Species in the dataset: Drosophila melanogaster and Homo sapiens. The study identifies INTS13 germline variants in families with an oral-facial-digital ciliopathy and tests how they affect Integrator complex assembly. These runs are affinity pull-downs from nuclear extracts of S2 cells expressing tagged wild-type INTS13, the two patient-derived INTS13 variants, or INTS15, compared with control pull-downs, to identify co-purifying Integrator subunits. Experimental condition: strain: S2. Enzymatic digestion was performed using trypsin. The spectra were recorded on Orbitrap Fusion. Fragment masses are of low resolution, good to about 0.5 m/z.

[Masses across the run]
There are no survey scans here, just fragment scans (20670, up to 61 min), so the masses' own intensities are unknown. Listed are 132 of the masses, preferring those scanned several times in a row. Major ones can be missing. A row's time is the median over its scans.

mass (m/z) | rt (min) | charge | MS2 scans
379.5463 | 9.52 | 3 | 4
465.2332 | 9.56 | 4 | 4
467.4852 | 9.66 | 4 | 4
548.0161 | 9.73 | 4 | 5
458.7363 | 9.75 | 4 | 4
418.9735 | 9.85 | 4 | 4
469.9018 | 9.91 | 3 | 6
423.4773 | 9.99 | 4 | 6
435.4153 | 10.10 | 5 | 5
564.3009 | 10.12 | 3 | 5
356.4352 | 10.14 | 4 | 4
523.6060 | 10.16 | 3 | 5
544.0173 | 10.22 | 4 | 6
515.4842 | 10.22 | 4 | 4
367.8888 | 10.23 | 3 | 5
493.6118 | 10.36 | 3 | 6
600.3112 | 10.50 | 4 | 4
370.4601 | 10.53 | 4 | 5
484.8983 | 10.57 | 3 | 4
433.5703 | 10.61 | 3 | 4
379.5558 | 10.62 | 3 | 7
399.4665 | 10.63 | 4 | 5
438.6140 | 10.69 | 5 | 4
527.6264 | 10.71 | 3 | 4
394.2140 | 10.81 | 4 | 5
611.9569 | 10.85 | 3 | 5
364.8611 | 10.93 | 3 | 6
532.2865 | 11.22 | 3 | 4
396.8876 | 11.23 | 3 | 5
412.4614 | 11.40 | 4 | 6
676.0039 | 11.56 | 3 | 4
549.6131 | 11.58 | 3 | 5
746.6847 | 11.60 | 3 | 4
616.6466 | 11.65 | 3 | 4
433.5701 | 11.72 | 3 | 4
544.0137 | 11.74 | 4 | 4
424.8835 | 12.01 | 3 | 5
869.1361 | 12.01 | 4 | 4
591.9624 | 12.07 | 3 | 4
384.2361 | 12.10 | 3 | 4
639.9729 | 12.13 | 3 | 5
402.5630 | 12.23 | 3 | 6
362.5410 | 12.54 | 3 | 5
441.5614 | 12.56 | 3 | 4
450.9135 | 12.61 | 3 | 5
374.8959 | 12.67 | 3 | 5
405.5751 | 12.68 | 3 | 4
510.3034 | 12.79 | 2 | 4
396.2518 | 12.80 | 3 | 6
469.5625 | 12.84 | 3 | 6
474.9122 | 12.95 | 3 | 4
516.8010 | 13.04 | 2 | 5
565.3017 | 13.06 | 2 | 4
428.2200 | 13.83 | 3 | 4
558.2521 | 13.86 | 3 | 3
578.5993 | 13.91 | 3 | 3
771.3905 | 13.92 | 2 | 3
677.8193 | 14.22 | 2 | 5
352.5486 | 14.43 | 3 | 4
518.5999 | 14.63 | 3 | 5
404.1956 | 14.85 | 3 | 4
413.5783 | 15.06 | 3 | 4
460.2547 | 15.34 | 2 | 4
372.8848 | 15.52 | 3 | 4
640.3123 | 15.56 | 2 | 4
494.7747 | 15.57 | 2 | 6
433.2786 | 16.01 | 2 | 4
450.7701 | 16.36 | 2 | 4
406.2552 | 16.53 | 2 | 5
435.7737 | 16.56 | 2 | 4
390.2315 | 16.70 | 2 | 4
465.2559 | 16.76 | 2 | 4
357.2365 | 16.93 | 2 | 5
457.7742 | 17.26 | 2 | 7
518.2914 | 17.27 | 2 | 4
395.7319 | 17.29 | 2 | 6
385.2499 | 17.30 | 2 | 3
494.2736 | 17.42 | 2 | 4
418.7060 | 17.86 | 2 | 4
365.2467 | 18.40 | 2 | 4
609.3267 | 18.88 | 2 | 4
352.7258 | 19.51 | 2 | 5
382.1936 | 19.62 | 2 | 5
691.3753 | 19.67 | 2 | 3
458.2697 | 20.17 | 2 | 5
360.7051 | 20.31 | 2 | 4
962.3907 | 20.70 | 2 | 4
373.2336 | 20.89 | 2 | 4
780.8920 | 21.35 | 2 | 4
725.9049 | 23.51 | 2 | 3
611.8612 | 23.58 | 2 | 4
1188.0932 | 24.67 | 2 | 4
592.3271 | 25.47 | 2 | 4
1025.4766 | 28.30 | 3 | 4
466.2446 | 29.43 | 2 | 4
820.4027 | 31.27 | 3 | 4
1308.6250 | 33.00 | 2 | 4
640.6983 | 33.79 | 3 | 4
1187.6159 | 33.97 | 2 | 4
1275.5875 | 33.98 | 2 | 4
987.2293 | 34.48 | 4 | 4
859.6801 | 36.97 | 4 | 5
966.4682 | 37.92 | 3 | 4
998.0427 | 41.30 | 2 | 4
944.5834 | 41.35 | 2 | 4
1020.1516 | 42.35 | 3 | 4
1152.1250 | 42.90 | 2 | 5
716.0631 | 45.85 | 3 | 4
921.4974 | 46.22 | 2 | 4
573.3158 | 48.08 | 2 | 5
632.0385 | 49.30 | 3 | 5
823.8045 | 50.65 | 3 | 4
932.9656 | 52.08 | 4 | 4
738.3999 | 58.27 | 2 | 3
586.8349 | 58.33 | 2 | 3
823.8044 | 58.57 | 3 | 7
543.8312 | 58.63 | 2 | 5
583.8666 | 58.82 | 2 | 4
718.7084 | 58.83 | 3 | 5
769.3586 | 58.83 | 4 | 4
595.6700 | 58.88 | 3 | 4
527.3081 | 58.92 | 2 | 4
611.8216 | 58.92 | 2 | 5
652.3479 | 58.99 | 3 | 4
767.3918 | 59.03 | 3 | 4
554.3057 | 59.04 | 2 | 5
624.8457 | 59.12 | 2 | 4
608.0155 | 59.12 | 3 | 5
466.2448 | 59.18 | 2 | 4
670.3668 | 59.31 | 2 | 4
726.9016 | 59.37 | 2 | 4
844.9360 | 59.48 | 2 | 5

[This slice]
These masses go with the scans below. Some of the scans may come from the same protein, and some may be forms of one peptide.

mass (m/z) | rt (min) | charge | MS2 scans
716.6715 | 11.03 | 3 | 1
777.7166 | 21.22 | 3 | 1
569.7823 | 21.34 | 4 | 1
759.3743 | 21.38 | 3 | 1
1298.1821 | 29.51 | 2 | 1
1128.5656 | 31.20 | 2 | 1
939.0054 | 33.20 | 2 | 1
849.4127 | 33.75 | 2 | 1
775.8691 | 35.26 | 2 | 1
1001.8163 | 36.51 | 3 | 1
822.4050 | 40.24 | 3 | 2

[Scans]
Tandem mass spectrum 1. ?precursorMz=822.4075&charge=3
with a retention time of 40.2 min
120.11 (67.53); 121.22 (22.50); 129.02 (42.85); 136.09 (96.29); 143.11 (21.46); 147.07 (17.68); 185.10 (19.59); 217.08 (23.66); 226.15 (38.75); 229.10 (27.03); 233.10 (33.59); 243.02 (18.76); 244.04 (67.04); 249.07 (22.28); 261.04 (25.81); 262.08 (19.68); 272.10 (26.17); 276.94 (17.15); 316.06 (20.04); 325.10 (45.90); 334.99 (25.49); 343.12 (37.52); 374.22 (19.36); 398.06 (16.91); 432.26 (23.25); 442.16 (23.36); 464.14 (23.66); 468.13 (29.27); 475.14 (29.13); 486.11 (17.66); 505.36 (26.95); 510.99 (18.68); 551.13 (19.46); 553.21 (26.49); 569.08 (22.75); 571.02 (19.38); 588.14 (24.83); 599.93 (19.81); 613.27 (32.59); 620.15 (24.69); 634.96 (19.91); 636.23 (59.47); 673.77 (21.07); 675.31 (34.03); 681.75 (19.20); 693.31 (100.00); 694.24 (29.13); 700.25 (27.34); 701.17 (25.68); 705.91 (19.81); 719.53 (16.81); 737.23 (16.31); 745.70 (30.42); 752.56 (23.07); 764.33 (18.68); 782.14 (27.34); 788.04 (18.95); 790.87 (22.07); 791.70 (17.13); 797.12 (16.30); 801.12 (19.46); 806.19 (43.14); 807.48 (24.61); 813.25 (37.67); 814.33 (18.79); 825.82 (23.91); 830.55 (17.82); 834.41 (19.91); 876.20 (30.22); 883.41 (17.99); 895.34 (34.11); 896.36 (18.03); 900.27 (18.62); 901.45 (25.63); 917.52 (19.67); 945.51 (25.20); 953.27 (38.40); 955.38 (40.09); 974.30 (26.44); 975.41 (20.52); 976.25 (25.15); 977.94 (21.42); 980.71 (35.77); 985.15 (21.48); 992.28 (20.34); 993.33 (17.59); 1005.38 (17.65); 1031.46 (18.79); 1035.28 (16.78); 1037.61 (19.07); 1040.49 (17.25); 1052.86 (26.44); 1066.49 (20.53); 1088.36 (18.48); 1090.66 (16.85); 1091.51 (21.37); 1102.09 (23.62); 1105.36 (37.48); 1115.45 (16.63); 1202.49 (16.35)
Peptide candidates:
#1 YLLGNMDGQLYMLFLGTAETSK - 0.99
Assigned peaks: {"147.07": "y1 +K", "334.99": "y3 +TS", "464.14": "y4 +E", "636.23": "y6 +TA", "693.31": "y7 +G", "806.19": "y8 +L", "953.27": "y9 +F", "1066.49": "y10 +L", "737.23": "y13^2 +LYM", "276.94": "b2 +YL", "992.28": "b9", "1105.36": "b10 +L", "634.96": "b11^2 +Y", "700.25": "b12^2 +M", "129.02": "y1-18", "974.30": "b9-18", "1088.36": "b10-17", "249.07": "a2", "120.11": "immonium F", "136.09": "immonium Y", "694.24": "y7+i", "975.41": "b9-18+i"}

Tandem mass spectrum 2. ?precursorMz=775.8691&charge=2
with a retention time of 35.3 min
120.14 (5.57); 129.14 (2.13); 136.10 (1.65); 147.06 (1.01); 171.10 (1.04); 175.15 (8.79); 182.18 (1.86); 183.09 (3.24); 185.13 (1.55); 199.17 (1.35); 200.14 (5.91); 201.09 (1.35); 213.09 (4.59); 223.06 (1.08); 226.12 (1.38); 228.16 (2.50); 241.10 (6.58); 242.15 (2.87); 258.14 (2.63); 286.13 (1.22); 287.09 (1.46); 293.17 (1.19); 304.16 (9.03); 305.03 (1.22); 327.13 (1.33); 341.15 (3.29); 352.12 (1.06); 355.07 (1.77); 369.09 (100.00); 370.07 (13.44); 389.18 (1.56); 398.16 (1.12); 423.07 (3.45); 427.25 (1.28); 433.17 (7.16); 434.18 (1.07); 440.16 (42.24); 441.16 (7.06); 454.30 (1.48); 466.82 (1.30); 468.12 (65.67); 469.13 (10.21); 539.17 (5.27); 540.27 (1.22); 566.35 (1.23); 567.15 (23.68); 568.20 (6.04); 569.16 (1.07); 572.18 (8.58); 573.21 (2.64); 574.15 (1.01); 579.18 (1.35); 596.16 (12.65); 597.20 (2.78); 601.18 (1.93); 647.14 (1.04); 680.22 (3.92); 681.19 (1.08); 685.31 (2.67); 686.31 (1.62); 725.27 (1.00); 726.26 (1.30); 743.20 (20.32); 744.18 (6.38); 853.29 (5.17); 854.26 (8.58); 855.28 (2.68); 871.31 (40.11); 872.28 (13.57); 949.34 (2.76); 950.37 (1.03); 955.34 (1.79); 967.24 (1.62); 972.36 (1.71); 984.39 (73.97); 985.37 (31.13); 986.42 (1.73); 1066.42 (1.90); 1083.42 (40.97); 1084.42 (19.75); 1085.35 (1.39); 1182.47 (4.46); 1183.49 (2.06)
Peptide candidates:
#1 NDAGAFMGGYVRHR - 0.60
#2 other - 0.40
Assigned peaks: {"175.15": "y1 +R", "468.12": "y3 +RH", "567.15": "y4 +V", "984.39": "b10", "1083.42": "b11 +V", "213.09": "b2-17", "341.15": "b4-17", "120.14": "immonium F", "469.13": "y3+i", "568.20": "y4+i", "985.37": "b10+i", "1084.42": "b11+i"}

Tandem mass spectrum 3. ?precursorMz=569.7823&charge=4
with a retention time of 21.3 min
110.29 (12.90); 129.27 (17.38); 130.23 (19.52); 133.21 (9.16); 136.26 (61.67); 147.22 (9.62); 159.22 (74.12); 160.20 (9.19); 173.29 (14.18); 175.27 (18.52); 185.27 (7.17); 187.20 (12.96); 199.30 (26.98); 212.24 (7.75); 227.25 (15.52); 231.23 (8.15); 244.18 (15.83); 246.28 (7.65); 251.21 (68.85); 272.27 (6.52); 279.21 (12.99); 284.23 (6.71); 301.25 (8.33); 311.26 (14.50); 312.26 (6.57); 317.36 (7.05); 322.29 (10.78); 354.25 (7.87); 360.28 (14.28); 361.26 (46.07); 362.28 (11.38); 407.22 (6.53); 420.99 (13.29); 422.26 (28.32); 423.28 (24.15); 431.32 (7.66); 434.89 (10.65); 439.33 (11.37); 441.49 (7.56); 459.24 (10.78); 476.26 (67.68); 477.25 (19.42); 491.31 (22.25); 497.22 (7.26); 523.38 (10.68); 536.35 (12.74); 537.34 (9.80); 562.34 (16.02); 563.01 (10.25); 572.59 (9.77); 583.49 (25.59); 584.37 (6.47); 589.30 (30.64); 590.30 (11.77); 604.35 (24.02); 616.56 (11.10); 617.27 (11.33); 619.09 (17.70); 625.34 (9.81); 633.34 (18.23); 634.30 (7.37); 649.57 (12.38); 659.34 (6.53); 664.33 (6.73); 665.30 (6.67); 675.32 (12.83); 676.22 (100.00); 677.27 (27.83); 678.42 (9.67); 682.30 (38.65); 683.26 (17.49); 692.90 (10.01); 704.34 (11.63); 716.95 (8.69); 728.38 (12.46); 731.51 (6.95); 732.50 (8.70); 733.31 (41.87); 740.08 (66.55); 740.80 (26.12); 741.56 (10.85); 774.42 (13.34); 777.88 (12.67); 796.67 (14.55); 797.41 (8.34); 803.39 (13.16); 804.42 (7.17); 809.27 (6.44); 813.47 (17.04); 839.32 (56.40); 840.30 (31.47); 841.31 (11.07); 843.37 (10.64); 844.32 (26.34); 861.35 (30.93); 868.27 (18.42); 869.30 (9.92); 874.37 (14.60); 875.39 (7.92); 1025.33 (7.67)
Peptide candidates:
#1 ESIVYHDGSNYHAVAPLTFR - 0.99
Assigned peaks: {"175.27": "y1 +R", "322.29": "y2 +F", "212.24": "y3^2 +T", "536.35": "y4 +L", "317.36": "y5^2 +P", "704.34": "y6 +A", "803.39": "y7 +V", "874.37": "y8 +A", "716.95": "y13^2", "774.42": "y14^2 +D", "844.32": "b7", "633.34": "y5 or b11^2", "110.29": "immonium H", "136.26": "immonium Y", "804.42": "y7+i", "875.39": "y8+i"}

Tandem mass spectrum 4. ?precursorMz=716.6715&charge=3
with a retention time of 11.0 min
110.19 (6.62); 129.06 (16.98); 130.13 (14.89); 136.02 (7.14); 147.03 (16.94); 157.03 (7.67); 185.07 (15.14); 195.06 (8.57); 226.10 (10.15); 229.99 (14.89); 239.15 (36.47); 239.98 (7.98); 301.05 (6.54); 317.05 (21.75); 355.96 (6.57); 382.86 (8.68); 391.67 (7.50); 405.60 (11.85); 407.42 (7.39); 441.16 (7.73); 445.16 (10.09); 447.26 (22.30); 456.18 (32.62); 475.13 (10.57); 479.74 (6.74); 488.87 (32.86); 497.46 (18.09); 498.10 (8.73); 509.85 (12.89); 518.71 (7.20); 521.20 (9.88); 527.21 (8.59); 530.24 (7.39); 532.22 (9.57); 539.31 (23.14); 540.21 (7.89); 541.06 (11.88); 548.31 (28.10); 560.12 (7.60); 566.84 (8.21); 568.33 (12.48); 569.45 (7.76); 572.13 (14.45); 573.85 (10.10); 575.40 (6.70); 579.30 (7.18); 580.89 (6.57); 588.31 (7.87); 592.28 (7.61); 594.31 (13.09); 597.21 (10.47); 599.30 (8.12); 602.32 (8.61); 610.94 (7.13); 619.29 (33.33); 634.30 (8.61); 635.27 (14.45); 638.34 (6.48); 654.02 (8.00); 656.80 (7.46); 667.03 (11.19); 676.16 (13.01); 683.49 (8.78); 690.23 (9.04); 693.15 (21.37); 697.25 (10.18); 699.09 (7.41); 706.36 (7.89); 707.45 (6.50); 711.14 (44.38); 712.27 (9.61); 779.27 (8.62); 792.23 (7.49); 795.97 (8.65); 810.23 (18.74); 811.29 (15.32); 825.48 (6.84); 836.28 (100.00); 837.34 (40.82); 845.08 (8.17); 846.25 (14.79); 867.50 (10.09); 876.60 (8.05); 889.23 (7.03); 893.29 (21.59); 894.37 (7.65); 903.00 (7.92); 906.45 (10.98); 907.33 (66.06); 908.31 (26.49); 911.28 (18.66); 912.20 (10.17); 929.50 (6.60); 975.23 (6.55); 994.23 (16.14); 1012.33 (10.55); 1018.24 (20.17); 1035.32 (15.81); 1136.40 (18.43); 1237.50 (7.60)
Peptide candidates:
#1 HTPSSSNVTTTQAGC[Carbamidomethyl]SSQGIK - 0.99
Assigned peaks: {"147.03": "y1 +K", "317.05": "y3 +GI", "445.16": "y4 +Q", "532.22": "y5 +S", "779.27": "y7 +C[Carbamidomethyl]S", "836.28": "y8 +G", "907.33": "y9 +A", "1035.32": "y10 +Q", "1136.40": "y11 +T", "1237.50": "y12 +T", "239.15": "b2 +HT", "597.21": "b6", "711.14": "b7 +N", "355.96": "b7^2", "810.23": "b8 +V", "405.60": "b8^2", "911.28": "b9 +T", "456.18": "b9^2", "1012.33": "b10 +T", "656.80": "b13^2 +TQA", "889.23": "y9-18", "693.15": "b7-18", "792.23": "b8-18", "893.29": "b9-18", "548.31": "b11-18^2", "676.16": "b14-18^2", "619.29": "y6 or y12^2", "712.27": "b7+i", "837.34": "y8+i", "894.37": "b9-18+i", "908.31": "y9+i", "912.20": "b9+i"}

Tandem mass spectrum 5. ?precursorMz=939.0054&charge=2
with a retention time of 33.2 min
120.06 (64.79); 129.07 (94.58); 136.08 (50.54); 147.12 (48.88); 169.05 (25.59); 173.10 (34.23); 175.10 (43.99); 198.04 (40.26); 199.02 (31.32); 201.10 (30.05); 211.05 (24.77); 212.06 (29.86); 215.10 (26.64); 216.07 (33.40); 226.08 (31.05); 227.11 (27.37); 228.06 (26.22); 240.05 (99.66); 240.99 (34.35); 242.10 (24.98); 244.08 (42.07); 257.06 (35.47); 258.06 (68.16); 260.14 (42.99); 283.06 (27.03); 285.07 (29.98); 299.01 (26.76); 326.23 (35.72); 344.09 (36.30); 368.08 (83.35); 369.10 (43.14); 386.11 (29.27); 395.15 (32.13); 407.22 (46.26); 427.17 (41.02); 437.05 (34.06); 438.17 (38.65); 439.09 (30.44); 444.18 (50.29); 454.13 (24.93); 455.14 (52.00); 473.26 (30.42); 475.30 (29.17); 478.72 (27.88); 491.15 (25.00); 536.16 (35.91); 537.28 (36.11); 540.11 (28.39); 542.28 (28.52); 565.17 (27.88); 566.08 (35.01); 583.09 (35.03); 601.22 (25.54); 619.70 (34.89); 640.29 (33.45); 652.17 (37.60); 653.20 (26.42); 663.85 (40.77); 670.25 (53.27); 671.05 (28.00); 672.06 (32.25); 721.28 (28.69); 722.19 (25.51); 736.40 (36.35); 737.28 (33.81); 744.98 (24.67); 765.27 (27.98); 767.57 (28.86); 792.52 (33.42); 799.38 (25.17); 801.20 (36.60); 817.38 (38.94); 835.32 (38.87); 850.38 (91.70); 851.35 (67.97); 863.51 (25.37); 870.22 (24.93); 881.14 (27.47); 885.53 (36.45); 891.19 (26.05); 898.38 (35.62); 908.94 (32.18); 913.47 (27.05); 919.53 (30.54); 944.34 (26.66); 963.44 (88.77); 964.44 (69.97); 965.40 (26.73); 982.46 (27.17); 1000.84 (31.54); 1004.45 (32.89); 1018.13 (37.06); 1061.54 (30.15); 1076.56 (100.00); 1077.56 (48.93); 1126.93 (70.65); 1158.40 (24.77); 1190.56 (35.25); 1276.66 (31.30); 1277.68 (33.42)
Peptide candidates:
#1 EQQSQSLLLNSLEFIK - 0.99
Assigned peaks: {"147.12": "y1 +K", "260.14": "y2 +I", "407.22": "y3 +F", "536.16": "y4 +E", "736.40": "y6 +SL", "850.38": "y7 +N", "963.44": "y8 +L", "1076.56": "y9 +L", "1276.66": "y11 +SL", "258.06": "b2 +EQ", "386.11": "b3 +Q", "601.22": "b5 +SQ", "129.07": "y1-18", "240.05": "b2-18", "368.08": "b3-18", "455.14": "b4-18", "670.25": "b6-18", "120.06": "immonium F", "671.05": "b6-18+i", "964.44": "y8+i", "1077.56": "y9+i"}

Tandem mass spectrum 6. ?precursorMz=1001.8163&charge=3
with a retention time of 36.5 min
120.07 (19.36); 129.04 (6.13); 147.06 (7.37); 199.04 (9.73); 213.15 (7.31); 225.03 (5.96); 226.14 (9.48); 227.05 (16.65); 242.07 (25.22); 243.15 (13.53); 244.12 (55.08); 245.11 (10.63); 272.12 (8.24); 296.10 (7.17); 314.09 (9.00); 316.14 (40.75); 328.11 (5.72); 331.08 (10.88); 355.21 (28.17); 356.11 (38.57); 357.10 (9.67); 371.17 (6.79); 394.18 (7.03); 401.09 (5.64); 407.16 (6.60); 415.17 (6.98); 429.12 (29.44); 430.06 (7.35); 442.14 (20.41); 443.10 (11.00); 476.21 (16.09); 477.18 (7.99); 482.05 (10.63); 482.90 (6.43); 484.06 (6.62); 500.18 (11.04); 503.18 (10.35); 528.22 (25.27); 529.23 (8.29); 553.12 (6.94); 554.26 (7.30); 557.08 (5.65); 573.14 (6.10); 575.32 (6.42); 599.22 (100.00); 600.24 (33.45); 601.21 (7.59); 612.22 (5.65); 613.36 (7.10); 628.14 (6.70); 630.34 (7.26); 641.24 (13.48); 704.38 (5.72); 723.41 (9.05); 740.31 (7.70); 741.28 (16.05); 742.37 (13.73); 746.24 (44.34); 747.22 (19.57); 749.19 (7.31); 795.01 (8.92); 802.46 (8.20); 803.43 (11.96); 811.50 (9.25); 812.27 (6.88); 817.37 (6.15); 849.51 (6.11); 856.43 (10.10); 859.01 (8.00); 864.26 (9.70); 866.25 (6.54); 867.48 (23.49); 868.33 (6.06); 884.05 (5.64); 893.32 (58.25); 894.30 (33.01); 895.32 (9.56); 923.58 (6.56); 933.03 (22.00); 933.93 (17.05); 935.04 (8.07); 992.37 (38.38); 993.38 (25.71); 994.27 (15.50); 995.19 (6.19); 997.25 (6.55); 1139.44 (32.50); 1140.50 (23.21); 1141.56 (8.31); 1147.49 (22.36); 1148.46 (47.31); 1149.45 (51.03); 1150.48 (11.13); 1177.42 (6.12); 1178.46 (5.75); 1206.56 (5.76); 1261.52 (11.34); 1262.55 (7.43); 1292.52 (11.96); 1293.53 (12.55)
Peptide candidates:
#1 SDLIVLVAHNDDPTDQMFVFFPEEPK - 0.99
Assigned peaks: {"147.06": "y1 +K", "244.12": "y2 +P", "599.22": "y5 +PEE", "746.24": "y6 +F", "893.32": "y7 +F", "992.37": "y8 +V", "1139.44": "y9 +F", "856.43": "y14^2", "316.14": "b3 +SDL", "429.12": "b4 +I", "528.22": "b5 +V", "641.24": "b6 +L", "740.31": "b7 +V", "811.50": "b8 +A", "1177.42": "b11 +HND", "1292.52": "b12 +D", "803.43": "b15^2 +PTD", "867.48": "b16^2 +Q", "933.03": "b17^2 +M", "129.04": "y1-18", "226.14": "y2-18", "227.05": "y2-17", "356.11": "y3-17", "484.06": "y4-18", "500.18": "a5", "120.07": "immonium F", "357.10": "y3-17+i", "430.06": "b4+i", "529.23": "b5+i", "600.24": "y5+i", "747.22": "y6+i", "894.30": "y7+i", "993.38": "y8+i", "1140.50": "y9+i", "1178.46": "b11+i"}

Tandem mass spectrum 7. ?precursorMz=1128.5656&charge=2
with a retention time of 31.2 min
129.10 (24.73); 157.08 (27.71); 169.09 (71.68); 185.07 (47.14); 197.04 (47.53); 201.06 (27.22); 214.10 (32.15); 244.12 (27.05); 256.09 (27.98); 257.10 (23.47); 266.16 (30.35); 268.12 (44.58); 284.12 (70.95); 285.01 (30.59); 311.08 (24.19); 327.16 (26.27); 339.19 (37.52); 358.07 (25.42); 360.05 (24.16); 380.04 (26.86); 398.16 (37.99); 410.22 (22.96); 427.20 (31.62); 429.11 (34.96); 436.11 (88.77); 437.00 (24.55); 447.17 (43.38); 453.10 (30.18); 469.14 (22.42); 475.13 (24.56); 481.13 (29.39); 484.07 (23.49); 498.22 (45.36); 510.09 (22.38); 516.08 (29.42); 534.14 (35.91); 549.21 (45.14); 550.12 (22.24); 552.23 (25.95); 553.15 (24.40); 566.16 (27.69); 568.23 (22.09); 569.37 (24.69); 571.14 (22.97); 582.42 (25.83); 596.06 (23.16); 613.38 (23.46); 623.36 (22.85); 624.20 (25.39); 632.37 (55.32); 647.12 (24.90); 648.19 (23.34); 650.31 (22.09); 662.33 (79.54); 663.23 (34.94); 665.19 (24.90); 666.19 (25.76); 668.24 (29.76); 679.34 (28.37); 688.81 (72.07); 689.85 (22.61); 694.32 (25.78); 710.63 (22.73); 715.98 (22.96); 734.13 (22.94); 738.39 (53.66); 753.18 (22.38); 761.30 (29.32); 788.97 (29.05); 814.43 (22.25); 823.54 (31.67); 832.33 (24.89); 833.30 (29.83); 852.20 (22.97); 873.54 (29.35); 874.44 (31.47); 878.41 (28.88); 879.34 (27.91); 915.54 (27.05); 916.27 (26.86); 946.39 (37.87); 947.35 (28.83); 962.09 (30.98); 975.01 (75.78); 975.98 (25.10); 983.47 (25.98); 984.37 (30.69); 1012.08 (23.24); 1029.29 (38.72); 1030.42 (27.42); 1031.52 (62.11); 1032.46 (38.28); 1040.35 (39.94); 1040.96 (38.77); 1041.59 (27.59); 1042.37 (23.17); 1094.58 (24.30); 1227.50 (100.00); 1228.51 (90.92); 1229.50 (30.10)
Peptide candidates:
#1 SPVYSMSYNPALNAVLIC[Carbamidomethyl]TR - 0.99
Assigned peaks: {"436.11": "y3 +C[Carbamidomethyl]TR", "549.21": "y4 +I", "662.33": "y5 +L", "761.30": "y6 +V", "832.33": "y7 +A", "946.39": "y8 +N", "1227.50": "y11 +PAL", "185.07": "b2 +SP", "284.12": "b3 +V", "447.17": "b4 +Y", "534.14": "b5 +S", "665.19": "b6 +M", "1029.29": "b9 +SYN", "814.43": "y7-18", "266.16": "b3-18", "429.11": "b4-18", "516.08": "b5-18", "647.12": "b6-18", "256.09": "a3", "157.08": "y1-18 or a2", "437.00": "y3+i", "550.12": "y4+i", "663.23": "y5+i", "947.35": "y8+i", "1030.42": "b9+i", "1228.51": "y11+i"}

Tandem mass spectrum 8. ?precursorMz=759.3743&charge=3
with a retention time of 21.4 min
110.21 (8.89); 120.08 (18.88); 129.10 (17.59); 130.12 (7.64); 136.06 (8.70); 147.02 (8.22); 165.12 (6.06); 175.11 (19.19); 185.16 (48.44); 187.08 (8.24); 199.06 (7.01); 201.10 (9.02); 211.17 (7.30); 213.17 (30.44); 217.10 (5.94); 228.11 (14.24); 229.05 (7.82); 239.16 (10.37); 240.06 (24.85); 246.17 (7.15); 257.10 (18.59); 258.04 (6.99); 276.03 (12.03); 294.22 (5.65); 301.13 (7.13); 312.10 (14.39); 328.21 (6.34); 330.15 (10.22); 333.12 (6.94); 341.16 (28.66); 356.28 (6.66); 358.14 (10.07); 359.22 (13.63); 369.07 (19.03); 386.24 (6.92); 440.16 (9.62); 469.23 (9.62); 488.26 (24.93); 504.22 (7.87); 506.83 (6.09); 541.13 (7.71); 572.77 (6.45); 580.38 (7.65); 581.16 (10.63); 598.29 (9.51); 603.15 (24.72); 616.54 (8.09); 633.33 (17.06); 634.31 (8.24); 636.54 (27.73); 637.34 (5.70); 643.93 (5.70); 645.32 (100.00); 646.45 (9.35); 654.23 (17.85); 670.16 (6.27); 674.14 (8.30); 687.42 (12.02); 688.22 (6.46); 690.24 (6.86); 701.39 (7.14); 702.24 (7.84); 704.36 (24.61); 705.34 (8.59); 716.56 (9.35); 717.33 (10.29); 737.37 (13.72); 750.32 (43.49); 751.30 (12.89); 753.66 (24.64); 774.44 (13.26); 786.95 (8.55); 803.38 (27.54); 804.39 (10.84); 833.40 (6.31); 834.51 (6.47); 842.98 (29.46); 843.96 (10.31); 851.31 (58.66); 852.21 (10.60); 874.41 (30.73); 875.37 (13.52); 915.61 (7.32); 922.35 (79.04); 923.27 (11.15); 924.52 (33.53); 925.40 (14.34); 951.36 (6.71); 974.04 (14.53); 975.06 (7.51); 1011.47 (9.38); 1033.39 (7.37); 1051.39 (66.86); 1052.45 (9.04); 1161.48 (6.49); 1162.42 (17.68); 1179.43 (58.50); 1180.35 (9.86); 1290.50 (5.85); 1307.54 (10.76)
Same neutral mass as scan 3, at another charge and at about the same time. Shared peaks include that scan's y1, y6, y7, y8, y13^2 and y14^2.
Peptide candidates:
#1 ESIVYHDGSNYHAVAPLTFR - 0.99
Assigned peaks: {"175.11": "y1 +R", "704.36": "y6", "803.38": "y7 +V", "874.41": "y8 +A", "1011.47": "y9 +H", "645.32": "y11^2 +NY", "717.33": "y13^2 +GS", "774.44": "y14^2 +D", "842.98": "y15^2 +H", "924.52": "y16^2 +Y", "974.04": "y17^2 +V", "217.10": "b2 +ES", "330.15": "b3 +I", "737.37": "b13^2", "786.95": "b14^2 +V", "581.16": "b16^3 +AP", "1051.39": "b19^2 +LTF", "199.06": "b2-18", "312.10": "b3-18", "633.33": "y5 or b11^2", "687.42": "y6-17 or y18^3", "753.66": "precursor-18^3", "110.21": "immonium H", "120.08": "immonium F", "136.06": "immonium Y", "705.34": "y6+i", "804.39": "y7+i", "875.37": "y8+i"}

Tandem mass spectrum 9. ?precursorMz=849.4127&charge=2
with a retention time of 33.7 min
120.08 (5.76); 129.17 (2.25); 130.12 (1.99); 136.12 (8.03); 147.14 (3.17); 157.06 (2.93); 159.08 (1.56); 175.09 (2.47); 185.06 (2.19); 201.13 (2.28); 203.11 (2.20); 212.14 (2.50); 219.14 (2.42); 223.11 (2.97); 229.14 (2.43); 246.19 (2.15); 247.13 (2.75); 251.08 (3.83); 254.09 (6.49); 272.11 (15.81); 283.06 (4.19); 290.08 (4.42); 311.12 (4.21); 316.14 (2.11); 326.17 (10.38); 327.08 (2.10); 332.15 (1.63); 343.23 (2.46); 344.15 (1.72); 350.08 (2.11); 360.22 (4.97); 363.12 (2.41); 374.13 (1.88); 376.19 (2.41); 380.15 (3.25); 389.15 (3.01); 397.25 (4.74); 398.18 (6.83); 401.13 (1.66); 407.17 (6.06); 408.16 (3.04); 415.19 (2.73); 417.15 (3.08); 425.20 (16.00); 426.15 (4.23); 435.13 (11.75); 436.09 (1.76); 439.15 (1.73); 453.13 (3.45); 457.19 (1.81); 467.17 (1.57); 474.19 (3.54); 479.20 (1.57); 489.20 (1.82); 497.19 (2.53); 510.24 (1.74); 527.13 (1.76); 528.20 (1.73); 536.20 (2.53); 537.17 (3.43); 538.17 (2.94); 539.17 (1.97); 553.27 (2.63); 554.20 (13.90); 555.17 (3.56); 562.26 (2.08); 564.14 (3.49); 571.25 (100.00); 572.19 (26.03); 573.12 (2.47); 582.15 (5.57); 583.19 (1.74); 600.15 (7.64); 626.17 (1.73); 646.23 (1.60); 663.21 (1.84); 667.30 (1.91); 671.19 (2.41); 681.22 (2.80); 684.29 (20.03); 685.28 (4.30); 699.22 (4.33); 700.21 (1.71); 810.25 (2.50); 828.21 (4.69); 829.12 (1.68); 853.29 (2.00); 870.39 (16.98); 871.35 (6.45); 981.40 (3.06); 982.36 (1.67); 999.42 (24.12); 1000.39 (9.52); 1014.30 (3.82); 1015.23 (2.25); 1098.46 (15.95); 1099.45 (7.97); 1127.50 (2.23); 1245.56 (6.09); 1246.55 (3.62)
Peptide candidates:
#1 KWSNSQPADLAHMGR - 0.40
#2 other - 0.60
Assigned peaks: {"175.09": "y1 +R", "363.12": "y3 +MG", "571.25": "y5 +AH", "684.29": "y6 +L", "870.39": "y8 +AD", "1014.30": "b9", "1127.50": "b10 +L", "157.06": "y1-18", "553.27": "y5-18", "554.20": "y5-17", "555.17": "y5-17+i", "572.19": "y5+i", "685.28": "y6+i", "1015.23": "b9+i"}

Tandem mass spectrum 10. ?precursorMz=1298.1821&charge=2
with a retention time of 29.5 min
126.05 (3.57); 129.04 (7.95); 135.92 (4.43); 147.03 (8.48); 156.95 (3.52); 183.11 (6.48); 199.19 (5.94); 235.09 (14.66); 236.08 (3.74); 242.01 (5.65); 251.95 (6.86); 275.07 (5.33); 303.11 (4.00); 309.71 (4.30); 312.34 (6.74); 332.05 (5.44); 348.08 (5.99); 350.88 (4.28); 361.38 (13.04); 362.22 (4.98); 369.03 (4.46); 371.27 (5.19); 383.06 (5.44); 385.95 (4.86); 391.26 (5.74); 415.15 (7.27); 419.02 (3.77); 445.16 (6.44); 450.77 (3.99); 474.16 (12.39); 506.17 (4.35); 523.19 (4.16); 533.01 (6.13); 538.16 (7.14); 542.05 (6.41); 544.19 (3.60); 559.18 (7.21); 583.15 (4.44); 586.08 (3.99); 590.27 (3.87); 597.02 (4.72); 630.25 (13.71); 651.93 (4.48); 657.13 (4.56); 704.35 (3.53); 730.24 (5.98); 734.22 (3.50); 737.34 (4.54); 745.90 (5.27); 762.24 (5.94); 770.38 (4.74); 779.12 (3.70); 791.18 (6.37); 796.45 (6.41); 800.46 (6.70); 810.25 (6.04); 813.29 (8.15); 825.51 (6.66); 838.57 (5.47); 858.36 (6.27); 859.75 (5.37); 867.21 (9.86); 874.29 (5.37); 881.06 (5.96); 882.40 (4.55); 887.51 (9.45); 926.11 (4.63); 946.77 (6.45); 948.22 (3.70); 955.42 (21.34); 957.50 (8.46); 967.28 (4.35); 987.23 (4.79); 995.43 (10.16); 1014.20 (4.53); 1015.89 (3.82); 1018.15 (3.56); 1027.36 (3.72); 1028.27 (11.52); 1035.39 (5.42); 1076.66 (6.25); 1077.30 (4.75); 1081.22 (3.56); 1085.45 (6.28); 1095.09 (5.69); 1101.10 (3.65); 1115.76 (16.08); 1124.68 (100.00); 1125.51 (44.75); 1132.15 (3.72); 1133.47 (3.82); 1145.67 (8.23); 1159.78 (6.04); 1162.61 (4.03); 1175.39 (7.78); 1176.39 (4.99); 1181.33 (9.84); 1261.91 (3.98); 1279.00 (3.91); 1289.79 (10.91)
Peptide candidates:
#1 YALPPGYEADKVASTLSSDGVLTIK - 0.98
Assigned peaks: {"147.03": "y1 +K", "361.38": "y3 +TI", "474.16": "y4 +L", "630.25": "y6 +GV", "1133.47": "y11", "1124.68": "y22^2", "1181.33": "y23^2 +L", "235.09": "b2 +YA", "348.08": "b3 +L", "445.16": "b4 +P", "762.24": "b7 +PGY", "1077.30": "b10 +EAD", "129.04": "y1-18", "734.22": "a7", "1115.76": "y22-18^2 or y11-18"}

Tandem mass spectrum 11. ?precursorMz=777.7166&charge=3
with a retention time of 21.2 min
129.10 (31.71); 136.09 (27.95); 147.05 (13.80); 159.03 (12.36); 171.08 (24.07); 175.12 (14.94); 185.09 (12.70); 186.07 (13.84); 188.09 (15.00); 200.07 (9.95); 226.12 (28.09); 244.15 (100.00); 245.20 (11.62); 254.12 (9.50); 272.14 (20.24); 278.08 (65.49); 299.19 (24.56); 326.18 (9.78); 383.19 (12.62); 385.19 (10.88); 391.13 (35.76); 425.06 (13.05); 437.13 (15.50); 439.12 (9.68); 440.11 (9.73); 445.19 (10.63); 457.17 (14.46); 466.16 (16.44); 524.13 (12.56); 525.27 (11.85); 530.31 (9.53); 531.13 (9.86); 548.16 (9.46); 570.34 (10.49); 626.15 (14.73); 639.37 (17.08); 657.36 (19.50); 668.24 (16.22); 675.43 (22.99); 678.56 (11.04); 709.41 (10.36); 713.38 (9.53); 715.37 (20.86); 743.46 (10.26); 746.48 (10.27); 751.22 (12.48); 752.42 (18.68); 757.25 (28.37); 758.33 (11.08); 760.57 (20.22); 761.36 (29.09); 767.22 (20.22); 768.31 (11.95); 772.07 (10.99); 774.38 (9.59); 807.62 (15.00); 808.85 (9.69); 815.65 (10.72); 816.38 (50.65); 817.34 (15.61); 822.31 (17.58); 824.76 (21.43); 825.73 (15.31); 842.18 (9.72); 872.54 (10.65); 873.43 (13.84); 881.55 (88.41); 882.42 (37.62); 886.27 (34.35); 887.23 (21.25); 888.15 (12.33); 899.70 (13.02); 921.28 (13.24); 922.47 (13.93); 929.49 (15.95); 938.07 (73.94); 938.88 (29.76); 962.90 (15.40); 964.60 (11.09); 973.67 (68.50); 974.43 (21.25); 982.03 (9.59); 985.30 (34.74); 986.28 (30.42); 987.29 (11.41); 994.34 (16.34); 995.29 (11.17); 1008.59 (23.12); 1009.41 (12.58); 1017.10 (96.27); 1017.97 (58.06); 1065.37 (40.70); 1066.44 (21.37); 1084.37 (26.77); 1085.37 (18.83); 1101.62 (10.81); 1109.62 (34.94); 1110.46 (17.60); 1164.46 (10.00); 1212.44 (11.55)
Peptide candidates:
#1 LGQSALLQGNHQVVEMC[Carbamidomethyl]YQR - 0.99
Assigned peaks: {"175.12": "y1 +R", "466.16": "y3 +YQ", "626.15": "y4 +C[Carbamidomethyl]", "757.25": "y5 +M", "886.27": "y6 +E", "985.30": "y7 +V", "1084.37": "y8 +V", "1212.44": "y9 +Q", "675.43": "y10^2 +H", "824.76": "y13^2 +QGN", "881.55": "y14^2 +L", "938.07": "y15^2 +L", "973.67": "y16^2 +A", "1017.10": "y17^2 +S", "1109.62": "y19^2 +GQ", "171.08": "b2 +LG", "299.19": "b3 +Q", "457.17": "b5 +SA", "570.34": "b6 +L", "439.12": "b5-18", "440.11": "b5-17", "136.09": "immonium Y", "758.33": "y5+i", "887.23": "y6+i", "1085.37": "y8+i"}

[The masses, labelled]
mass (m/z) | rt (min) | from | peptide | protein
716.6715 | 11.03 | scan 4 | HTPSSSNVTTTQAGC[Carbamidomethyl]SSQGIK | Mgtor
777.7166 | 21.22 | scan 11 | LGQSALLQGNHQVVEMC[Carbamidomethyl]YQR | alphaCOP
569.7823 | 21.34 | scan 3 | ESIVYHDGSNYHAVAPLTFR | pic
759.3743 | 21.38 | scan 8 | ESIVYHDGSNYHAVAPLTFR | pic
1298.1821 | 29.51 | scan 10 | YALPPGYEADKVASTLSSDGVLTIK | Hsp23
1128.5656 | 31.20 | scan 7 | SPVYSMSYNPALNAVLIC[Carbamidomethyl]TR | alphaCOP
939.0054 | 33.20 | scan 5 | EQQSQSLLLNSLEFIK | Mgtor
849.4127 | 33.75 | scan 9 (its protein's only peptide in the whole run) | KWSNSQPADLAHMGR (only a guess) | SH2D3A, if the peptide is right (rests on one peptide)
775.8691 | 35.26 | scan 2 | NDAGAFMGGYVRHR (uncertain) | slmb, if the peptide is right
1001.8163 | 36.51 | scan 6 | SDLIVLVAHNDDPTDQMFVFFPEEPK | Polr2E
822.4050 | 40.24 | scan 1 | YLLGNMDGQLYMLFLGTAETSK | pic

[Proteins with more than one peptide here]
- Scans 1, 3 and 8: 2 peptides of DNA damage-binding protein 1 (pic, Q9XYZ5). These scans cover residues 235-254 and 271-292 of its 1140 residues.
- Scans 4 and 5: 2 peptides of Nucleoprotein TPR (Mgtor, A1Z8P9). These scans cover residues 806-821 and 1873-1893 of its 2346 residues.
- Scans 7 and 11: 2 peptides of Coatomer subunit alpha (alphaCOP, Q9W0B8). These scans cover residues 365-384 and 676-695 of its 1234 residues.